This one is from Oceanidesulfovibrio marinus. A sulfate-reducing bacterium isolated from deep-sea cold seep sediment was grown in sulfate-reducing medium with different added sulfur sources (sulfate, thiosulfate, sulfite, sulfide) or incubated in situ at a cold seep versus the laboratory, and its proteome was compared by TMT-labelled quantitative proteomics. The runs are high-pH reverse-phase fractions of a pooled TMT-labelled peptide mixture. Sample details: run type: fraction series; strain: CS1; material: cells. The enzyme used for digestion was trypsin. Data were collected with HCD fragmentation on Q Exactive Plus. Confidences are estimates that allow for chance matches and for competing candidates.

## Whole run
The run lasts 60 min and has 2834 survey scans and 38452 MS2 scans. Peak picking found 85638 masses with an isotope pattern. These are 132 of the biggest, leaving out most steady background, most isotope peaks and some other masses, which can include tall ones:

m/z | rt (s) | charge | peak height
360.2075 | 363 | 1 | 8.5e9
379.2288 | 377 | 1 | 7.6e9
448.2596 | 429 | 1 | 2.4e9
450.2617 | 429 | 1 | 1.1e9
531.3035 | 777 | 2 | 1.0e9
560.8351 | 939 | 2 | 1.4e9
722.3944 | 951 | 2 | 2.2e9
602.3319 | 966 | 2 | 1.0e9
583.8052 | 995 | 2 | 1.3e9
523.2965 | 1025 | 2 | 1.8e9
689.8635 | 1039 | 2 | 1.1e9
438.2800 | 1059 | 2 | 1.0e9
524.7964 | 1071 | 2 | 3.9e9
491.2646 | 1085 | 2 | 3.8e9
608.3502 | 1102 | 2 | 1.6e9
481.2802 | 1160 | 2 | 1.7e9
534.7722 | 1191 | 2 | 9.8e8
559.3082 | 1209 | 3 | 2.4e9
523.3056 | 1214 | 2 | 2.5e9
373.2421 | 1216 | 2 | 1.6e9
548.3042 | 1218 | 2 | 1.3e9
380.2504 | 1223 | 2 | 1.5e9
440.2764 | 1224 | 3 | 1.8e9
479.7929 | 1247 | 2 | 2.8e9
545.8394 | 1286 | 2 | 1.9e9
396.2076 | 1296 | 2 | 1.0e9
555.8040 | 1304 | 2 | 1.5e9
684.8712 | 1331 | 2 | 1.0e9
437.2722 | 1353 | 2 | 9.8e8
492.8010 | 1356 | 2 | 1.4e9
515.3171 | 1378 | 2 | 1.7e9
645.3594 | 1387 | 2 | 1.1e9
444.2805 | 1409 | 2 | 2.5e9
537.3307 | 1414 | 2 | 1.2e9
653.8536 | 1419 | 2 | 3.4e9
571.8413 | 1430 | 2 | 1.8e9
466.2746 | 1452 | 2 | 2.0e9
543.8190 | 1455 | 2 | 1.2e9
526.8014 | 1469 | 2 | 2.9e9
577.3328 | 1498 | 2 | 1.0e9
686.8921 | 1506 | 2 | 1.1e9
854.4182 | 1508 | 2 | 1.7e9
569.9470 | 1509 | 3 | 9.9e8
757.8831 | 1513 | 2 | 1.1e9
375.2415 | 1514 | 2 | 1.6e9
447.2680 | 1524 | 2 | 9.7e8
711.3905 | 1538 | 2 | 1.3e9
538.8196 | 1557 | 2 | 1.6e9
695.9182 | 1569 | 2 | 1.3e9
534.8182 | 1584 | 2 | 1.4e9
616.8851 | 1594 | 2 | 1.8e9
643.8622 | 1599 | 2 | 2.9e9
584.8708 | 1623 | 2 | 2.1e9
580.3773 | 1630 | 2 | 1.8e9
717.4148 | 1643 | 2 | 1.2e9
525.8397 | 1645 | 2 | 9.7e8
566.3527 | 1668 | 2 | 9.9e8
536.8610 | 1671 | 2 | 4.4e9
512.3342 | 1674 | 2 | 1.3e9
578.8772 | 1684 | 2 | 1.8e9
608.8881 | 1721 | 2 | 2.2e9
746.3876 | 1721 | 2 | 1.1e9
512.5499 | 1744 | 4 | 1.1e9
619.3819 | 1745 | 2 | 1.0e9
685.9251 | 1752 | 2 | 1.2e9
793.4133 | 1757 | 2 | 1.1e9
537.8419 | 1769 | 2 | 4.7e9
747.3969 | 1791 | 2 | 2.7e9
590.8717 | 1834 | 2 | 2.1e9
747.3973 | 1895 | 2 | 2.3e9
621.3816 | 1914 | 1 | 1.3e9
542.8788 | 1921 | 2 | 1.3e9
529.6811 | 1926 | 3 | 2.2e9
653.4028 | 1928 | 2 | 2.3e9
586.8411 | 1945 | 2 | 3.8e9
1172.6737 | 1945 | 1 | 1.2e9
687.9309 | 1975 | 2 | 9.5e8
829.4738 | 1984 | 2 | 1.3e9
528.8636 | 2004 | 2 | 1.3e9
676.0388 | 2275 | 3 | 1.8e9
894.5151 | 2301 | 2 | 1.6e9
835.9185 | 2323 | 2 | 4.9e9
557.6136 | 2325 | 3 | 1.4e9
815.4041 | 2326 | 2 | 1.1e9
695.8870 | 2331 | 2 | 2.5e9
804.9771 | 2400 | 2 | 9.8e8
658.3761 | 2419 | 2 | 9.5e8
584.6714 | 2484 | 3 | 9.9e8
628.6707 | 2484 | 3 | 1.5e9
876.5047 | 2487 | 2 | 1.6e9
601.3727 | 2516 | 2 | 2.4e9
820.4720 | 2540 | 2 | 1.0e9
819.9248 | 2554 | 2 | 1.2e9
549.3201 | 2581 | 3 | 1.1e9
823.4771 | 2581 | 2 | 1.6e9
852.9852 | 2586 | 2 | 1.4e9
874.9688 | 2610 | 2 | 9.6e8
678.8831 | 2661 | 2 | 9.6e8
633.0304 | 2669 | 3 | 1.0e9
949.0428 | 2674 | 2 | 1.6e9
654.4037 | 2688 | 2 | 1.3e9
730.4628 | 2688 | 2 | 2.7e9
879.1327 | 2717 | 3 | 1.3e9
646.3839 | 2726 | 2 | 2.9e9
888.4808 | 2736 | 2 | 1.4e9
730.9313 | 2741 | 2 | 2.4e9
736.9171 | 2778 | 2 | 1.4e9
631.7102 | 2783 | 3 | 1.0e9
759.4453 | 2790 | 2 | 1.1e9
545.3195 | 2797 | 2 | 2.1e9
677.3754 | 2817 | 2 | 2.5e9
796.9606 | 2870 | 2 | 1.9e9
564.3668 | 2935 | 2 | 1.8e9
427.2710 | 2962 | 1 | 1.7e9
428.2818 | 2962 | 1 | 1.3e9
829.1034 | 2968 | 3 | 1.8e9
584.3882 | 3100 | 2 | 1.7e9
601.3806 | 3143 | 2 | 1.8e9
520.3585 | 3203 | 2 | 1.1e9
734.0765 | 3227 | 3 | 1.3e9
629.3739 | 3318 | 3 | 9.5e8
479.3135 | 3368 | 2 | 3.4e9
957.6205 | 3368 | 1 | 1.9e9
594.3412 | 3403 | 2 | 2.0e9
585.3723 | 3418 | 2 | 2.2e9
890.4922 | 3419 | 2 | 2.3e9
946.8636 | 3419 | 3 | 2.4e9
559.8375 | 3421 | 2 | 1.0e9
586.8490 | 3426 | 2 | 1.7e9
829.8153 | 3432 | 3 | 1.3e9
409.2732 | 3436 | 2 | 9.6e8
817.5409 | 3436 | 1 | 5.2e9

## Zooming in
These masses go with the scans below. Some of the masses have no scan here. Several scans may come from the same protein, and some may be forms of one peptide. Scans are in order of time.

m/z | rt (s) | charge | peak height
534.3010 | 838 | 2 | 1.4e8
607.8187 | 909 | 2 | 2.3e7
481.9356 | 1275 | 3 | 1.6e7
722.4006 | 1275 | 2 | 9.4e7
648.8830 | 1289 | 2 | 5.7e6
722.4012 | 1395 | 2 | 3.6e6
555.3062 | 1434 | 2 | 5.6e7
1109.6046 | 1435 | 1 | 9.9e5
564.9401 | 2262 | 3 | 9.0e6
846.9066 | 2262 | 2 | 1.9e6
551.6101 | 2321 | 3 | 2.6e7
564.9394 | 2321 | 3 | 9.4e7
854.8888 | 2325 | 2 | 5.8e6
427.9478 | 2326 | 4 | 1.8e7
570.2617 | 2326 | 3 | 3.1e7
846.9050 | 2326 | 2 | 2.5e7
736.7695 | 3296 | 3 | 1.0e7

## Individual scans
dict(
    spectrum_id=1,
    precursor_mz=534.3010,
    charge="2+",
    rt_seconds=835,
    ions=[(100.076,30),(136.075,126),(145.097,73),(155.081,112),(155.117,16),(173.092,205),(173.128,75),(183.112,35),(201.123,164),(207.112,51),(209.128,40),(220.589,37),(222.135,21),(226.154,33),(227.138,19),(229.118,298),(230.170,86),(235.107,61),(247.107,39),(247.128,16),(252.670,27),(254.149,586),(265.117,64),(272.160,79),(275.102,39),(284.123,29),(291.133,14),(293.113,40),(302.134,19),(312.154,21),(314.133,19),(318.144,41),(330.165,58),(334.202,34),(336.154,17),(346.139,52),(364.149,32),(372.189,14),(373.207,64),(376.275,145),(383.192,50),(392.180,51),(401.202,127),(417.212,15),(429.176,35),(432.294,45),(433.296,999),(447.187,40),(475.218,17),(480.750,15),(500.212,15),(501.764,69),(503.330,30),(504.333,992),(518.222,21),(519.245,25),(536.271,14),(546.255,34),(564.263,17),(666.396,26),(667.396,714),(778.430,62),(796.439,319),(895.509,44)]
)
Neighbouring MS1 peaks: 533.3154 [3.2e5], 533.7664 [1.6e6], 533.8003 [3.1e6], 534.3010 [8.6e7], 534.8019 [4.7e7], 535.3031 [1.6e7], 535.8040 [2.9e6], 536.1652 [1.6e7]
Best hit: ATVEYAGK[TMT6plex]
Confidence: very strong, 99%
From: Sulfite reductase (tusE, A0A6P1ZFL0)
Fragment annotation: {"376.28": "y1+", "433.30": "y2+", "504.33": "y3+", "667.40": "y4+", "334.20": "y4++", "796.44": "y5+", "895.51": "y6+", "173.09": "b2+", "272.16": "b3+", "401.20": "b4+", "564.26": "b5+", "778.43": "y5-H2O+", "155.08": "b2-H2O+", "254.15": "b3-H2O+", "383.19": "b4-H2O+", "546.26": "b5-H2O+", "145.10": "a2+", "373.21": "a4+", "536.27": "a5+", "173.13": "internal TV-CO", "183.11": "internal TV-H2O", "201.12": "internal TV", "207.11": "internal YA-CO", "229.12": "internal VE", "235.11": "internal YA", "265.12": "internal EY-CO", "275.10": "internal EY-H2O", "293.11": "internal EY", "312.15": "internal TVE-H2O", "330.17": "internal TVE", "346.14": "internal EYA-H2O", "364.15": "internal EYA", "392.18": "internal VEY", "136.08": "imm Y", "230.17": "tag ion"}

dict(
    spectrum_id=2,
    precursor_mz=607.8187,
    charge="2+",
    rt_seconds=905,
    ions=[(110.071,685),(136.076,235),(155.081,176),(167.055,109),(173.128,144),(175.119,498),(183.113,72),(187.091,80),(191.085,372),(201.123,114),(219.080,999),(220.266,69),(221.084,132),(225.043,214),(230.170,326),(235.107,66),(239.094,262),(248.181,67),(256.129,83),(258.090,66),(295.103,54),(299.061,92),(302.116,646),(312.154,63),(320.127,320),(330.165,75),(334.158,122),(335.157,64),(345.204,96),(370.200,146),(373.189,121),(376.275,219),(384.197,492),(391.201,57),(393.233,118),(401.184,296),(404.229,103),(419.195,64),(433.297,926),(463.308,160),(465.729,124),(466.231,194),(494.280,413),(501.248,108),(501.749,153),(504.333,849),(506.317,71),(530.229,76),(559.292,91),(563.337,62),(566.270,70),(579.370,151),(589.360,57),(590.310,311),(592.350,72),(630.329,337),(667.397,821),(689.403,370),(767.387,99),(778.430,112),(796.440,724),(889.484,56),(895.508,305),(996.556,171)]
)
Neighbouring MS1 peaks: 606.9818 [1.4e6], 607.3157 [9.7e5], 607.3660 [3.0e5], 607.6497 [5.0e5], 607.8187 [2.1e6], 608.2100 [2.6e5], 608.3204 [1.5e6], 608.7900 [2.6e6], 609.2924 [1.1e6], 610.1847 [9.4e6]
Compared with scan 1, the neutral mass is about 147.04 Da heavier. Shared peaks include that scan's y1+, y2+, y3+, y4+, y5+ and y6+. Shifted by that mass: scan 1's b2+ to 320.13 (b3+ here), b3+ to 419.20 (b4+ here).
Best hit: M[Oxidation]ATVEYAGK[TMT6plex]
Confidence: very strong, 99%
From: Sulfite reductase (tusE, A0A6P1ZFL0)
Fragment annotation: {"376.28": "y1+", "433.30": "y2+", "504.33": "y3+", "667.40": "y4+", "796.44": "y5+", "895.51": "y6+", "996.56": "y7+", "219.08": "b2+", "320.13": "b3+", "419.20": "b4+", "778.43": "y5-H2O+", "155.08": "b2-CH4SO+", "256.13": "b3-CH4SO+", "302.12": "b3-H2O+", "401.18": "b4-H2O+", "530.23": "b5-H2O+", "191.09": "a2+", "391.20": "a4+", "173.13": "internal TV-CO", "183.11": "internal TV-H2O", "201.12": "internal TV", "235.11": "internal YA", "312.15": "internal TVE-H2O", "330.17": "internal TVE", "136.08": "imm Y", "230.17": "tag ion"}

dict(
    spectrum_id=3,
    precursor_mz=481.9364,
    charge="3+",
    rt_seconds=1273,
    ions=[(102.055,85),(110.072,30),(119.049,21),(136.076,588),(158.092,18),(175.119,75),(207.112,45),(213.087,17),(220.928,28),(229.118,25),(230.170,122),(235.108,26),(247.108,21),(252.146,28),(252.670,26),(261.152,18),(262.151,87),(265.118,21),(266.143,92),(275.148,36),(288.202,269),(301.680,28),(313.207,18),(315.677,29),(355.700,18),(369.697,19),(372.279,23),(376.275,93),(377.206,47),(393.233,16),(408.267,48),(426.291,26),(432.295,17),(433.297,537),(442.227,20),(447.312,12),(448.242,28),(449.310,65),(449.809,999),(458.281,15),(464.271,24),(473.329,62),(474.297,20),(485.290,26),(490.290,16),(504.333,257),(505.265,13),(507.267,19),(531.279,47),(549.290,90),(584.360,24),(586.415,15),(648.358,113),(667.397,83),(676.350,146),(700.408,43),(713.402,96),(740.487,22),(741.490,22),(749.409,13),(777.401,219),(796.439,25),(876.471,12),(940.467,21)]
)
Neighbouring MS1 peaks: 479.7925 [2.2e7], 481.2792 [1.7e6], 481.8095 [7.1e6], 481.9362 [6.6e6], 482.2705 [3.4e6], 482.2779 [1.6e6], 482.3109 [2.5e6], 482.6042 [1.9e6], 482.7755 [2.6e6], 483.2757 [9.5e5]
Relative to scan 2, this peptide measures about 229.16 Da heavier. Recurring here: scan 2's y1+, y2+, y3+, y4+ and y5+. Shifted by that mass: scan 2's b2+ to 448.24, b3+ to 549.29, b4+ to 648.36.
Best hit: [TMT6plex]-M[Oxidation]ATVEYAGK[TMT6plex]
Confidence: very strong, 99%
From: Sulfite reductase (tusE, A0A6P1ZFL0)
Fragment annotation: {"376.28": "y1+", "433.30": "y2+", "504.33": "y3+", "252.67": "y3++", "667.40": "y4+", "796.44": "y5+", "377.21": "b1+", "448.24": "b2+", "549.29": "b3+", "648.36": "b4+", "777.40": "b5+", "940.47": "b6+", "485.29": "b3-CH4SO+", "531.28": "b3-H2O+", "584.36": "b4-CH4SO+", "713.40": "b5-CH4SO+", "876.47": "b6-CH4SO+", "749.41": "a5+", "207.11": "internal YA-CO", "229.12": "internal VE", "235.11": "internal YA", "102.06": "imm E", "136.08": "imm Y", "230.17": "tag ion"}

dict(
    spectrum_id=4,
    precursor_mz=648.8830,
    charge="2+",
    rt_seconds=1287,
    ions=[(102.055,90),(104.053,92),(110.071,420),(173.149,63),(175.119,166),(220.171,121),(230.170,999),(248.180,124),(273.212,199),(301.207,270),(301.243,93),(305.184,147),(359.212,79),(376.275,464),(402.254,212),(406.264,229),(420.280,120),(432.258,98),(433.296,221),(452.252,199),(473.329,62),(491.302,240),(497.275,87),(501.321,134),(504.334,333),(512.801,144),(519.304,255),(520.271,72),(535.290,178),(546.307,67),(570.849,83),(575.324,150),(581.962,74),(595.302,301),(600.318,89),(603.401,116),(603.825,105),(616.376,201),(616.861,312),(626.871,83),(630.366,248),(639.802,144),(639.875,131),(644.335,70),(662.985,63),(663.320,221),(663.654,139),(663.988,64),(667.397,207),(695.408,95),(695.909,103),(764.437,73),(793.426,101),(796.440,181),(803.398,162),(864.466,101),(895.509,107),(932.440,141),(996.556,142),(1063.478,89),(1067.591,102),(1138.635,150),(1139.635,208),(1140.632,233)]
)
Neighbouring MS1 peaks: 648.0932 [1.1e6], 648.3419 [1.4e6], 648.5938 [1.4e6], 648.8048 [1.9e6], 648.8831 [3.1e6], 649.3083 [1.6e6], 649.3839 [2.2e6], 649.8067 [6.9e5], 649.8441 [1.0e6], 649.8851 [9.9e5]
Against scan 1, this peptide measures about 229.16 Da heavier. Recurring here: scan 1's y1+, y2+, y3+, y4+, y5+ and y6+. Shifted by that mass: scan 1's b2+ to 402.25, b3+ to 501.32, b4+ to 630.37, b5+ to 793.43.
Best hit: [TMT6plex]-ATVEYAGK[TMT6plex]
Confidence: very strong, 99%
From: Sulfite reductase (tusE, A0A6P1ZFL0)
Fragment annotation: {"376.28": "y1+", "433.30": "y2+", "504.33": "y3+", "667.40": "y4+", "796.44": "y5+", "895.51": "y6+", "996.56": "y7+", "301.21": "b1+", "402.25": "b2+", "501.32": "b3+", "630.37": "b4+", "793.43": "b5+", "864.47": "b6+", "273.21": "a1+", "473.33": "a3+", "639.88": "p-H2O++", "102.06": "imm E", "230.17": "tag ion"}

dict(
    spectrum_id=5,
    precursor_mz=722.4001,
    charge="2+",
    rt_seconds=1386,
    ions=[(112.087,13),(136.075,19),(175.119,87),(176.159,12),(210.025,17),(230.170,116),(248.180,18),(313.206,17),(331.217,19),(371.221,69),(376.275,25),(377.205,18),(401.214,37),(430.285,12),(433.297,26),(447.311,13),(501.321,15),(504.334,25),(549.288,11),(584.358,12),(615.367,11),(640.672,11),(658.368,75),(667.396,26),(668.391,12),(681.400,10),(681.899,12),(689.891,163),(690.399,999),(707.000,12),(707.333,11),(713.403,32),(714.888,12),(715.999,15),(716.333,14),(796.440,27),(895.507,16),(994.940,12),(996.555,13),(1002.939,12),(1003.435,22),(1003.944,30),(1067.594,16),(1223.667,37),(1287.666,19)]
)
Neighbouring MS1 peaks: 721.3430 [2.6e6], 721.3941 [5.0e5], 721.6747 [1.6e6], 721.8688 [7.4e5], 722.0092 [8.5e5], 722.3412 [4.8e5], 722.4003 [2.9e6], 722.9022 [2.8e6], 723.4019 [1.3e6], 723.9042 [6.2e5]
Same neutral mass as scan 3, in a different charge state, but 2 min later. Recurring here: scan 3's b1+, b3+, y1+, y2+, y3+, y4+ and y5+.
Best hit: [TMT6plex]-M[Oxidation]ATVEYAGK[TMT6plex]
Confidence: strong, 90%
From: Sulfite reductase (tusE, A0A6P1ZFL0)
Fragment annotation: {"376.28": "y1+", "433.30": "y2+", "504.33": "y3+", "667.40": "y4+", "796.44": "y5+", "895.51": "y6+", "996.56": "y7+", "1067.59": "y8+", "377.21": "b1+", "549.29": "b3+", "584.36": "b4-CH4SO+", "713.40": "b5-CH4SO+", "690.40": "p-CH4SO++", "136.08": "imm Y", "230.17": "tag ion"}

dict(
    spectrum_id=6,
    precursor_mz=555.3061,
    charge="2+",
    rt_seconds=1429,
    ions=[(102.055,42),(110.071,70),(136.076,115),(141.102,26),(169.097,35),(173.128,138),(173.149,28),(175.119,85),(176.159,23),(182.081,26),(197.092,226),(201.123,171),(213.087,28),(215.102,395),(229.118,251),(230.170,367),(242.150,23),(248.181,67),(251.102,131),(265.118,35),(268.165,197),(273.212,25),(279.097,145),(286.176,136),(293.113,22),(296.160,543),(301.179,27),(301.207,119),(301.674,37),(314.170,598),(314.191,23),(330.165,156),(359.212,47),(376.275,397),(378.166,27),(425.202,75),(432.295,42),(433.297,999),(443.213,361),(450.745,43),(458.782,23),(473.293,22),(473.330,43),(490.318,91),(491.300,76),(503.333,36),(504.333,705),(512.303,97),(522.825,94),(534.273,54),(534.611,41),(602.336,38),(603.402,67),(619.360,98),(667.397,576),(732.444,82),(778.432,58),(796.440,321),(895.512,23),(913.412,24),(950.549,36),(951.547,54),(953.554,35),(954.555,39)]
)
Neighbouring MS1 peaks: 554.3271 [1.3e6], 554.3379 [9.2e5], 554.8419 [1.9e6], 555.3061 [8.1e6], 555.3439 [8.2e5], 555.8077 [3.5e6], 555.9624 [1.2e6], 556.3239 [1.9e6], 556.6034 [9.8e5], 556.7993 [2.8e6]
Against scan 1, this peptide measures about 42.01 Da heavier. Recurring here: scan 1's y1+, y2+, y3+, y4+, y5+ and y6+. Shifted by that mass: that scan's b2+ to 215.10, b3+ to 314.17, b4+ to 443.21.
Best hit: [Acetyl]-ATVEYAGK[TMT6plex]
Confidence: very strong, 99%
From: Sulfite reductase (tusE, A0A6P1ZFL0)
Fragment annotation: {"376.28": "y1+", "433.30": "y2+", "504.33": "y3+", "667.40": "y4+", "796.44": "y5+", "895.51": "y6+", "215.10": "b2+", "314.17": "b3+", "443.21": "b4+", "778.43": "y5-H2O+", "197.09": "b2-H2O+", "296.16": "b3-H2O+", "425.20": "b4-H2O+", "286.18": "a3+", "173.13": "internal TV-CO", "201.12": "internal TV", "229.12": "internal VE", "265.12": "internal EY-CO", "293.11": "internal EY", "330.17": "internal TVE", "102.06": "imm E", "136.08": "imm Y", "230.17": "tag ion"}

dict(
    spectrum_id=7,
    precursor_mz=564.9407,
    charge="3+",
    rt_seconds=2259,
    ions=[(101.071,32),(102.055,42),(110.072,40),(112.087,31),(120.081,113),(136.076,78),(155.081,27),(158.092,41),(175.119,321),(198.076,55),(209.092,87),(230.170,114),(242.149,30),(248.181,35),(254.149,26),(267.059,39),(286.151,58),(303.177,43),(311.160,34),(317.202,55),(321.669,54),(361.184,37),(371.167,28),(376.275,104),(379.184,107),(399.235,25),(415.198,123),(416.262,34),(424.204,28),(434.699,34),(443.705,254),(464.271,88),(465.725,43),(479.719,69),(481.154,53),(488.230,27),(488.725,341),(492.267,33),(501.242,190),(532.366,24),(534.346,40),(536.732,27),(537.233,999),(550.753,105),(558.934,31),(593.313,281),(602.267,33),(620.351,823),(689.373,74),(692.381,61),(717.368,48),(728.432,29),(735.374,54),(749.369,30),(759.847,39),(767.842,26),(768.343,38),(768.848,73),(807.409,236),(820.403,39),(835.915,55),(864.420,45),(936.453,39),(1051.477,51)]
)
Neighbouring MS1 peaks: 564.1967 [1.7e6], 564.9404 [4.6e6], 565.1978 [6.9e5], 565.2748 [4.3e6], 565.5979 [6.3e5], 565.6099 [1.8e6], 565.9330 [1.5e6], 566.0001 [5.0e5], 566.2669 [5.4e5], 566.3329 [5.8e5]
Best hit: [TMT6plex]-SFEVDEDGFLQR with a sodium ion in place of a proton (+21.982 Da) (unlocalised)
Confidence: strong, 90%
From: Sulfite reductase (tusE, A0A6P1ZFL0)
Fragment annotation: {"175.12": "y1+", "303.18": "y2+", "416.26": "y3+", "620.35": "y5+", "379.18": "y6++", "443.71": "y7++", "550.75": "y9++", "317.20": "b1+", "464.27": "b2+", "593.31": "b3+", "692.38": "b4+", "807.41": "b5+", "936.45": "b6+", "158.09": "y1-NH3+", "286.15": "y2-NH3+", "399.24": "y3-NH3+", "434.70": "y7-H2O++", "558.93": "p-H2O+++", "242.15": "internal LQ", "267.06": "internal ED[Cation:Na]", "481.15": "internal VDED[Cation:Na]", "101.07": "imm Q", "102.06": "imm E", "112.09": "imm R-NH3", "120.08": "imm F", "230.17": "tag ion"}

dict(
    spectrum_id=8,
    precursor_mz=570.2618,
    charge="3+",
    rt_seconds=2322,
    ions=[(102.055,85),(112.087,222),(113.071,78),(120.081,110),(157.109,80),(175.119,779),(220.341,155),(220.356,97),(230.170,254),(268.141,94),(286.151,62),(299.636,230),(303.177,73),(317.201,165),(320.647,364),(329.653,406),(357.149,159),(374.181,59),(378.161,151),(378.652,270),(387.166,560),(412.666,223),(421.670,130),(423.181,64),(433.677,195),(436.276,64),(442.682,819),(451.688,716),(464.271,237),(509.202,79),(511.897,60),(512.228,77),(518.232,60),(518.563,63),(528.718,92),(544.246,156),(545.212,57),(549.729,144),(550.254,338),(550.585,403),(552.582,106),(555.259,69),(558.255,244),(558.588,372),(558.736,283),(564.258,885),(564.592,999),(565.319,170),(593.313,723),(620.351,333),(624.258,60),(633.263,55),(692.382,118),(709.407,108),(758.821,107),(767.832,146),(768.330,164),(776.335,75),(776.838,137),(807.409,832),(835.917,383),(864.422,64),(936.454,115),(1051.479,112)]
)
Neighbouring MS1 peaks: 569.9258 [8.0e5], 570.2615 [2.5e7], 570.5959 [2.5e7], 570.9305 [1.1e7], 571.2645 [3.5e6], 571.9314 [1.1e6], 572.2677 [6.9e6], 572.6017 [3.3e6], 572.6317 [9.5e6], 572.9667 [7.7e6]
Against scan 7, this peptide measures about 15.96 Da heavier. Recurring here: that scan's b2+, b3+, b4+, b5+, b6+, y1+, y2+ and y5+. Moved by the same mass, divided by the ion's charge: scan 7's y6++ to 387.17, y7++ to 451.69, y9++ to 558.74.
Best hit: [TMT6plex]-SFEVDEDGFLQR and a calcium ion in place of two protons (+37.947 Da), position not fixed by the fragments
Confidence: strong, 90%
From: Sulfite reductase (tusE, A0A6P1ZFL0)
Fragment annotation: {"175.12": "y1+", "303.18": "y2+", "620.35": "y5+", "387.17": "y6++", "451.69": "y7++", "509.20": "y8++", "558.74": "y9++", "317.20": "b1+", "464.27": "b2+", "593.31": "b3+", "692.38": "b4+", "807.41": "b5+", "936.45": "b6+", "157.11": "y1-H2O+", "286.15": "y2-NH3+", "378.16": "y6-H2O++", "378.65": "y6-NH3++", "442.68": "y7-H2O++", "549.73": "y9-H2O++", "436.28": "a2+", "565.32": "a3+", "564.26": "p-H2O+++", "102.06": "imm E", "112.09": "imm R-NH3", "120.08": "imm F", "230.17": "tag ion", "564.59": "p-H2O+++ M+1"}

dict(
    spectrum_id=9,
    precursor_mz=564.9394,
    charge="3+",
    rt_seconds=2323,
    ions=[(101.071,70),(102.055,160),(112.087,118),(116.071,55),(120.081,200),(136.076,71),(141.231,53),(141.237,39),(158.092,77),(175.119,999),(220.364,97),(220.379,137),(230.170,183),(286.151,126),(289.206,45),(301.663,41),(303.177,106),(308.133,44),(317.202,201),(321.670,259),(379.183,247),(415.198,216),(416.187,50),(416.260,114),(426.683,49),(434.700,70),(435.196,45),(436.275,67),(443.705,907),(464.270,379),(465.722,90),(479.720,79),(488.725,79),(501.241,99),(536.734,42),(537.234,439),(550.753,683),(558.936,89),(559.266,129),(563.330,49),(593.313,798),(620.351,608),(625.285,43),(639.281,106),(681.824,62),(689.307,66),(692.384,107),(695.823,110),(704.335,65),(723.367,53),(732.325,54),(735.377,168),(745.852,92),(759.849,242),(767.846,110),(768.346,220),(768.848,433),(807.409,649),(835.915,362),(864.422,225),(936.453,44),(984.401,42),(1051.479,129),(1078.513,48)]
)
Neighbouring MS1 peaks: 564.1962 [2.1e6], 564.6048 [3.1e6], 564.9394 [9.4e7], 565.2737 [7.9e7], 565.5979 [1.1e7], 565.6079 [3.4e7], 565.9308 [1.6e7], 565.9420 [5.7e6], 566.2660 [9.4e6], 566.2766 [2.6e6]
Same precursor as scan 7. The peaks in common include scan 7's b6+, y1+, y2+, y3+, y5+, y6++, y7++ and y9++.
Best hit: [TMT6plex]-SFEVDEDGFLQR plus a sodium ion in place of a proton (+21.982 Da), site not determined
Confidence: strong, 90%
From: Sulfite reductase (tusE, A0A6P1ZFL0)
Fragment annotation: {"175.12": "y1+", "303.18": "y2+", "416.26": "y3+", "563.33": "y4+", "620.35": "y5+", "379.18": "y6++", "443.71": "y7++", "550.75": "y9++", "317.20": "b1+", "464.27": "b2+", "593.31": "b3+", "692.38": "b4+", "807.41": "b5+", "936.45": "b6+", "158.09": "y1-NH3+", "286.15": "y2-NH3+", "434.70": "y7-H2O++", "435.20": "y7-NH3++", "984.40": "y8-NH3+", "289.21": "a1+", "436.28": "a2+", "558.94": "p-H2O+++", "559.27": "p-NH3+++", "101.07": "imm Q", "102.06": "imm E", "112.09": "imm R-NH3", "120.08": "imm F", "230.17": "tag ion"}

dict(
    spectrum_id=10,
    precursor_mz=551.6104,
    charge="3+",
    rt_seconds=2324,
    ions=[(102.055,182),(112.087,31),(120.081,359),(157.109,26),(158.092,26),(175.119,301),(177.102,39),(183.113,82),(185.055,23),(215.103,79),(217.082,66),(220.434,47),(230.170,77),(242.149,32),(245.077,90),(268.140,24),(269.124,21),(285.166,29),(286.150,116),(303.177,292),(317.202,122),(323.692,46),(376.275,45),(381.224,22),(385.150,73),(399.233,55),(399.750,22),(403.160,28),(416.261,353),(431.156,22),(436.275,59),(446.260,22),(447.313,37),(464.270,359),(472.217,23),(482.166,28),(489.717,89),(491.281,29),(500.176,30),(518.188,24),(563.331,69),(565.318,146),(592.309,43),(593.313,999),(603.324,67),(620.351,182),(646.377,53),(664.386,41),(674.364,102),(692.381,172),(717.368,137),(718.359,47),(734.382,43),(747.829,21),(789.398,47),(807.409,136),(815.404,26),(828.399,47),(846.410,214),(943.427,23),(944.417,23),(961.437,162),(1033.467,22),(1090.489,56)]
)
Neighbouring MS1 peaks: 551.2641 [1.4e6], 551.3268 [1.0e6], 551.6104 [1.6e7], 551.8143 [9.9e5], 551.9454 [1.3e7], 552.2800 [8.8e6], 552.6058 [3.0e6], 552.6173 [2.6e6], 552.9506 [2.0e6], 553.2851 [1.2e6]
Relative to scan 9, the neutral mass is about 39.99 Da lighter. The peaks in common include scan 9's b3+, b4+, b5+, y1+, y2+, y3+, y4+ and y5+.
Best hit: [TMT6plex]-SFEVDED[Dehydrated]GFLQR
Confidence: strong, 85%
From: Sulfite reductase (tusE, A0A6P1ZFL0)
Fragment annotation: {"175.12": "y1+", "303.18": "y2+", "416.26": "y3+", "563.33": "y4+", "620.35": "y5+", "717.37": "y6+", "846.41": "y7+", "961.44": "y8+", "317.20": "b1+", "464.27": "b2+", "593.31": "b3+", "692.38": "b4+", "807.41": "b5+", "1033.47": "b7+", "1090.49": "b8+", "157.11": "y1-H2O+", "158.09": "y1-NH3+", "285.17": "y2-H2O+", "286.15": "y2-NH3+", "399.23": "y3-NH3+", "603.32": "y5-NH3+", "828.40": "y7-H2O+", "943.43": "y8-H2O+", "944.42": "y8-NH3+", "472.22": "y8-H2O++", "446.26": "b2-H2O+", "674.36": "b4-H2O+", "789.40": "b5-H2O+", "436.28": "a2+", "565.32": "a3+", "664.39": "a4+", "215.10": "internal VD", "217.08": "internal DE-CO", "242.15": "internal LQ", "245.08": "internal DE", "431.16": "internal ED[Dehydrated]GF", "102.06": "imm E", "112.09": "imm R-NH3", "120.08": "imm F", "230.17": "tag ion"}

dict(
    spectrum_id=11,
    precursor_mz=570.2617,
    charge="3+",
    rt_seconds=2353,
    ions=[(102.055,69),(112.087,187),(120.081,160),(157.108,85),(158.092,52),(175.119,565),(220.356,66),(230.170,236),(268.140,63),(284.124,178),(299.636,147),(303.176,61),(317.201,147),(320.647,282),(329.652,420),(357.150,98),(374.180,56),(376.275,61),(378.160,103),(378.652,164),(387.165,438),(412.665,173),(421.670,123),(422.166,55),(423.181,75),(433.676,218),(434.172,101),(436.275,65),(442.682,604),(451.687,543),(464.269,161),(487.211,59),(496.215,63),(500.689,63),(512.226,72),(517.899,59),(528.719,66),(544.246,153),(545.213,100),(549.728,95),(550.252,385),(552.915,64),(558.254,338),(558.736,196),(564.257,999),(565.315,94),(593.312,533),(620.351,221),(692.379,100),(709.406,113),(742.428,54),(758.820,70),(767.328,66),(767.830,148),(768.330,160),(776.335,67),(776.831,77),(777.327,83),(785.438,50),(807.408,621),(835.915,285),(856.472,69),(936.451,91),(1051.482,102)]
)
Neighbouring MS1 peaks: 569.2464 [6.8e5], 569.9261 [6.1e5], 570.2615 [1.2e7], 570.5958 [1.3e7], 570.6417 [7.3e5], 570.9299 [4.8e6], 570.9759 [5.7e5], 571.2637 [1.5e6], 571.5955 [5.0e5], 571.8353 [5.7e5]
Same precursor as scan 8. The peaks in common include that scan's b5+, b6+, y1+, y2+, y5+, y6++, y7++ and y9++.
Best hit: [TMT6plex]-SFEVDEDGFLQR and a calcium ion in place of two protons (+37.947 Da), position not fixed by the fragments
Confidence: strong, 90%
From: Sulfite reductase (tusE, A0A6P1ZFL0)
Fragment annotation: {"175.12": "y1+", "303.18": "y2+", "620.35": "y5+", "387.17": "y6++", "451.69": "y7++", "558.74": "y9++", "317.20": "b1+", "464.27": "b2+", "593.31": "b3+", "692.38": "b4+", "807.41": "b5+", "936.45": "b6+", "157.11": "y1-H2O+", "158.09": "y1-NH3+", "378.16": "y6-H2O++", "378.65": "y6-NH3++", "442.68": "y7-H2O++", "500.69": "y8-NH3++", "549.73": "y9-H2O++", "436.28": "a2+", "565.32": "a3+", "564.26": "p-H2O+++", "102.06": "imm E", "112.09": "imm R-NH3", "120.08": "imm F", "230.17": "tag ion"}

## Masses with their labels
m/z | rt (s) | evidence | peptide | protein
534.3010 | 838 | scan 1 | ATVEYAGK[TMT6plex] | tusE
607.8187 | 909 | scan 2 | M[Oxidation]ATVEYAGK[TMT6plex] | tusE
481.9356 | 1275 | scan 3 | [TMT6plex]-M[Oxidation]ATVEYAGK[TMT6plex] | tusE
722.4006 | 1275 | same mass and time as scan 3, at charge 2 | [TMT6plex]-M[Oxidation]ATVEYAGK[TMT6plex] | tusE
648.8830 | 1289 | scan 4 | [TMT6plex]-ATVEYAGK[TMT6plex] | tusE
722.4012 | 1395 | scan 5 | [TMT6plex]-M[Oxidation]ATVEYAGK[TMT6plex] | tusE
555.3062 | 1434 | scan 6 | [Acetyl]-ATVEYAGK[TMT6plex] | tusE
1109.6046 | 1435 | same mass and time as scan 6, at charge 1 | [Acetyl]-ATVEYAGK[TMT6plex] | tusE
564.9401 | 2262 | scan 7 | [TMT6plex]-SFEVDEDGFLQR and a sodium ion in place of a proton (+21.982 Da), position not fixed by the fragments | tusE
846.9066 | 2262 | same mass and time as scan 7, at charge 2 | [TMT6plex]-SFEVDEDGFLQR, carrying a sodium ion in place of a proton (+21.982 Da) at an undetermined site | tusE
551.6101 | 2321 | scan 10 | [TMT6plex]-SFEVDED[Dehydrated]GFLQR | tusE
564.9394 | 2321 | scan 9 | [TMT6plex]-SFEVDEDGFLQR with a sodium ion in place of a proton (+21.982 Da); the site is not settled | tusE
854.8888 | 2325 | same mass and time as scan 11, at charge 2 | [TMT6plex]-SFEVDEDGFLQR with a calcium ion in place of two protons (+37.947 Da); the site is not settled | tusE
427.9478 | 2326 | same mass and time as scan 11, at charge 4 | [TMT6plex]-SFEVDEDGFLQR with a calcium ion in place of two protons (+37.947 Da); the site is not settled | tusE
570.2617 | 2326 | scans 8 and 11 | [TMT6plex]-SFEVDEDGFLQR with a calcium ion in place of two protons (+37.947 Da) (unlocalised) | tusE
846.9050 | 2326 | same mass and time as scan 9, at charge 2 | [TMT6plex]-SFEVDEDGFLQR, carrying a sodium ion in place of a proton (+21.982 Da) at an undetermined site | tusE
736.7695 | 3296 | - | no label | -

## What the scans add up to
- Scans 1, 2, 3, 4, 5, 6, 7, 8, 9, 10 and 11: 3 peptides of Sulfite reductase (tusE, A0A6P1ZFL0). These scans cover residues 1-21 of its 105 residues.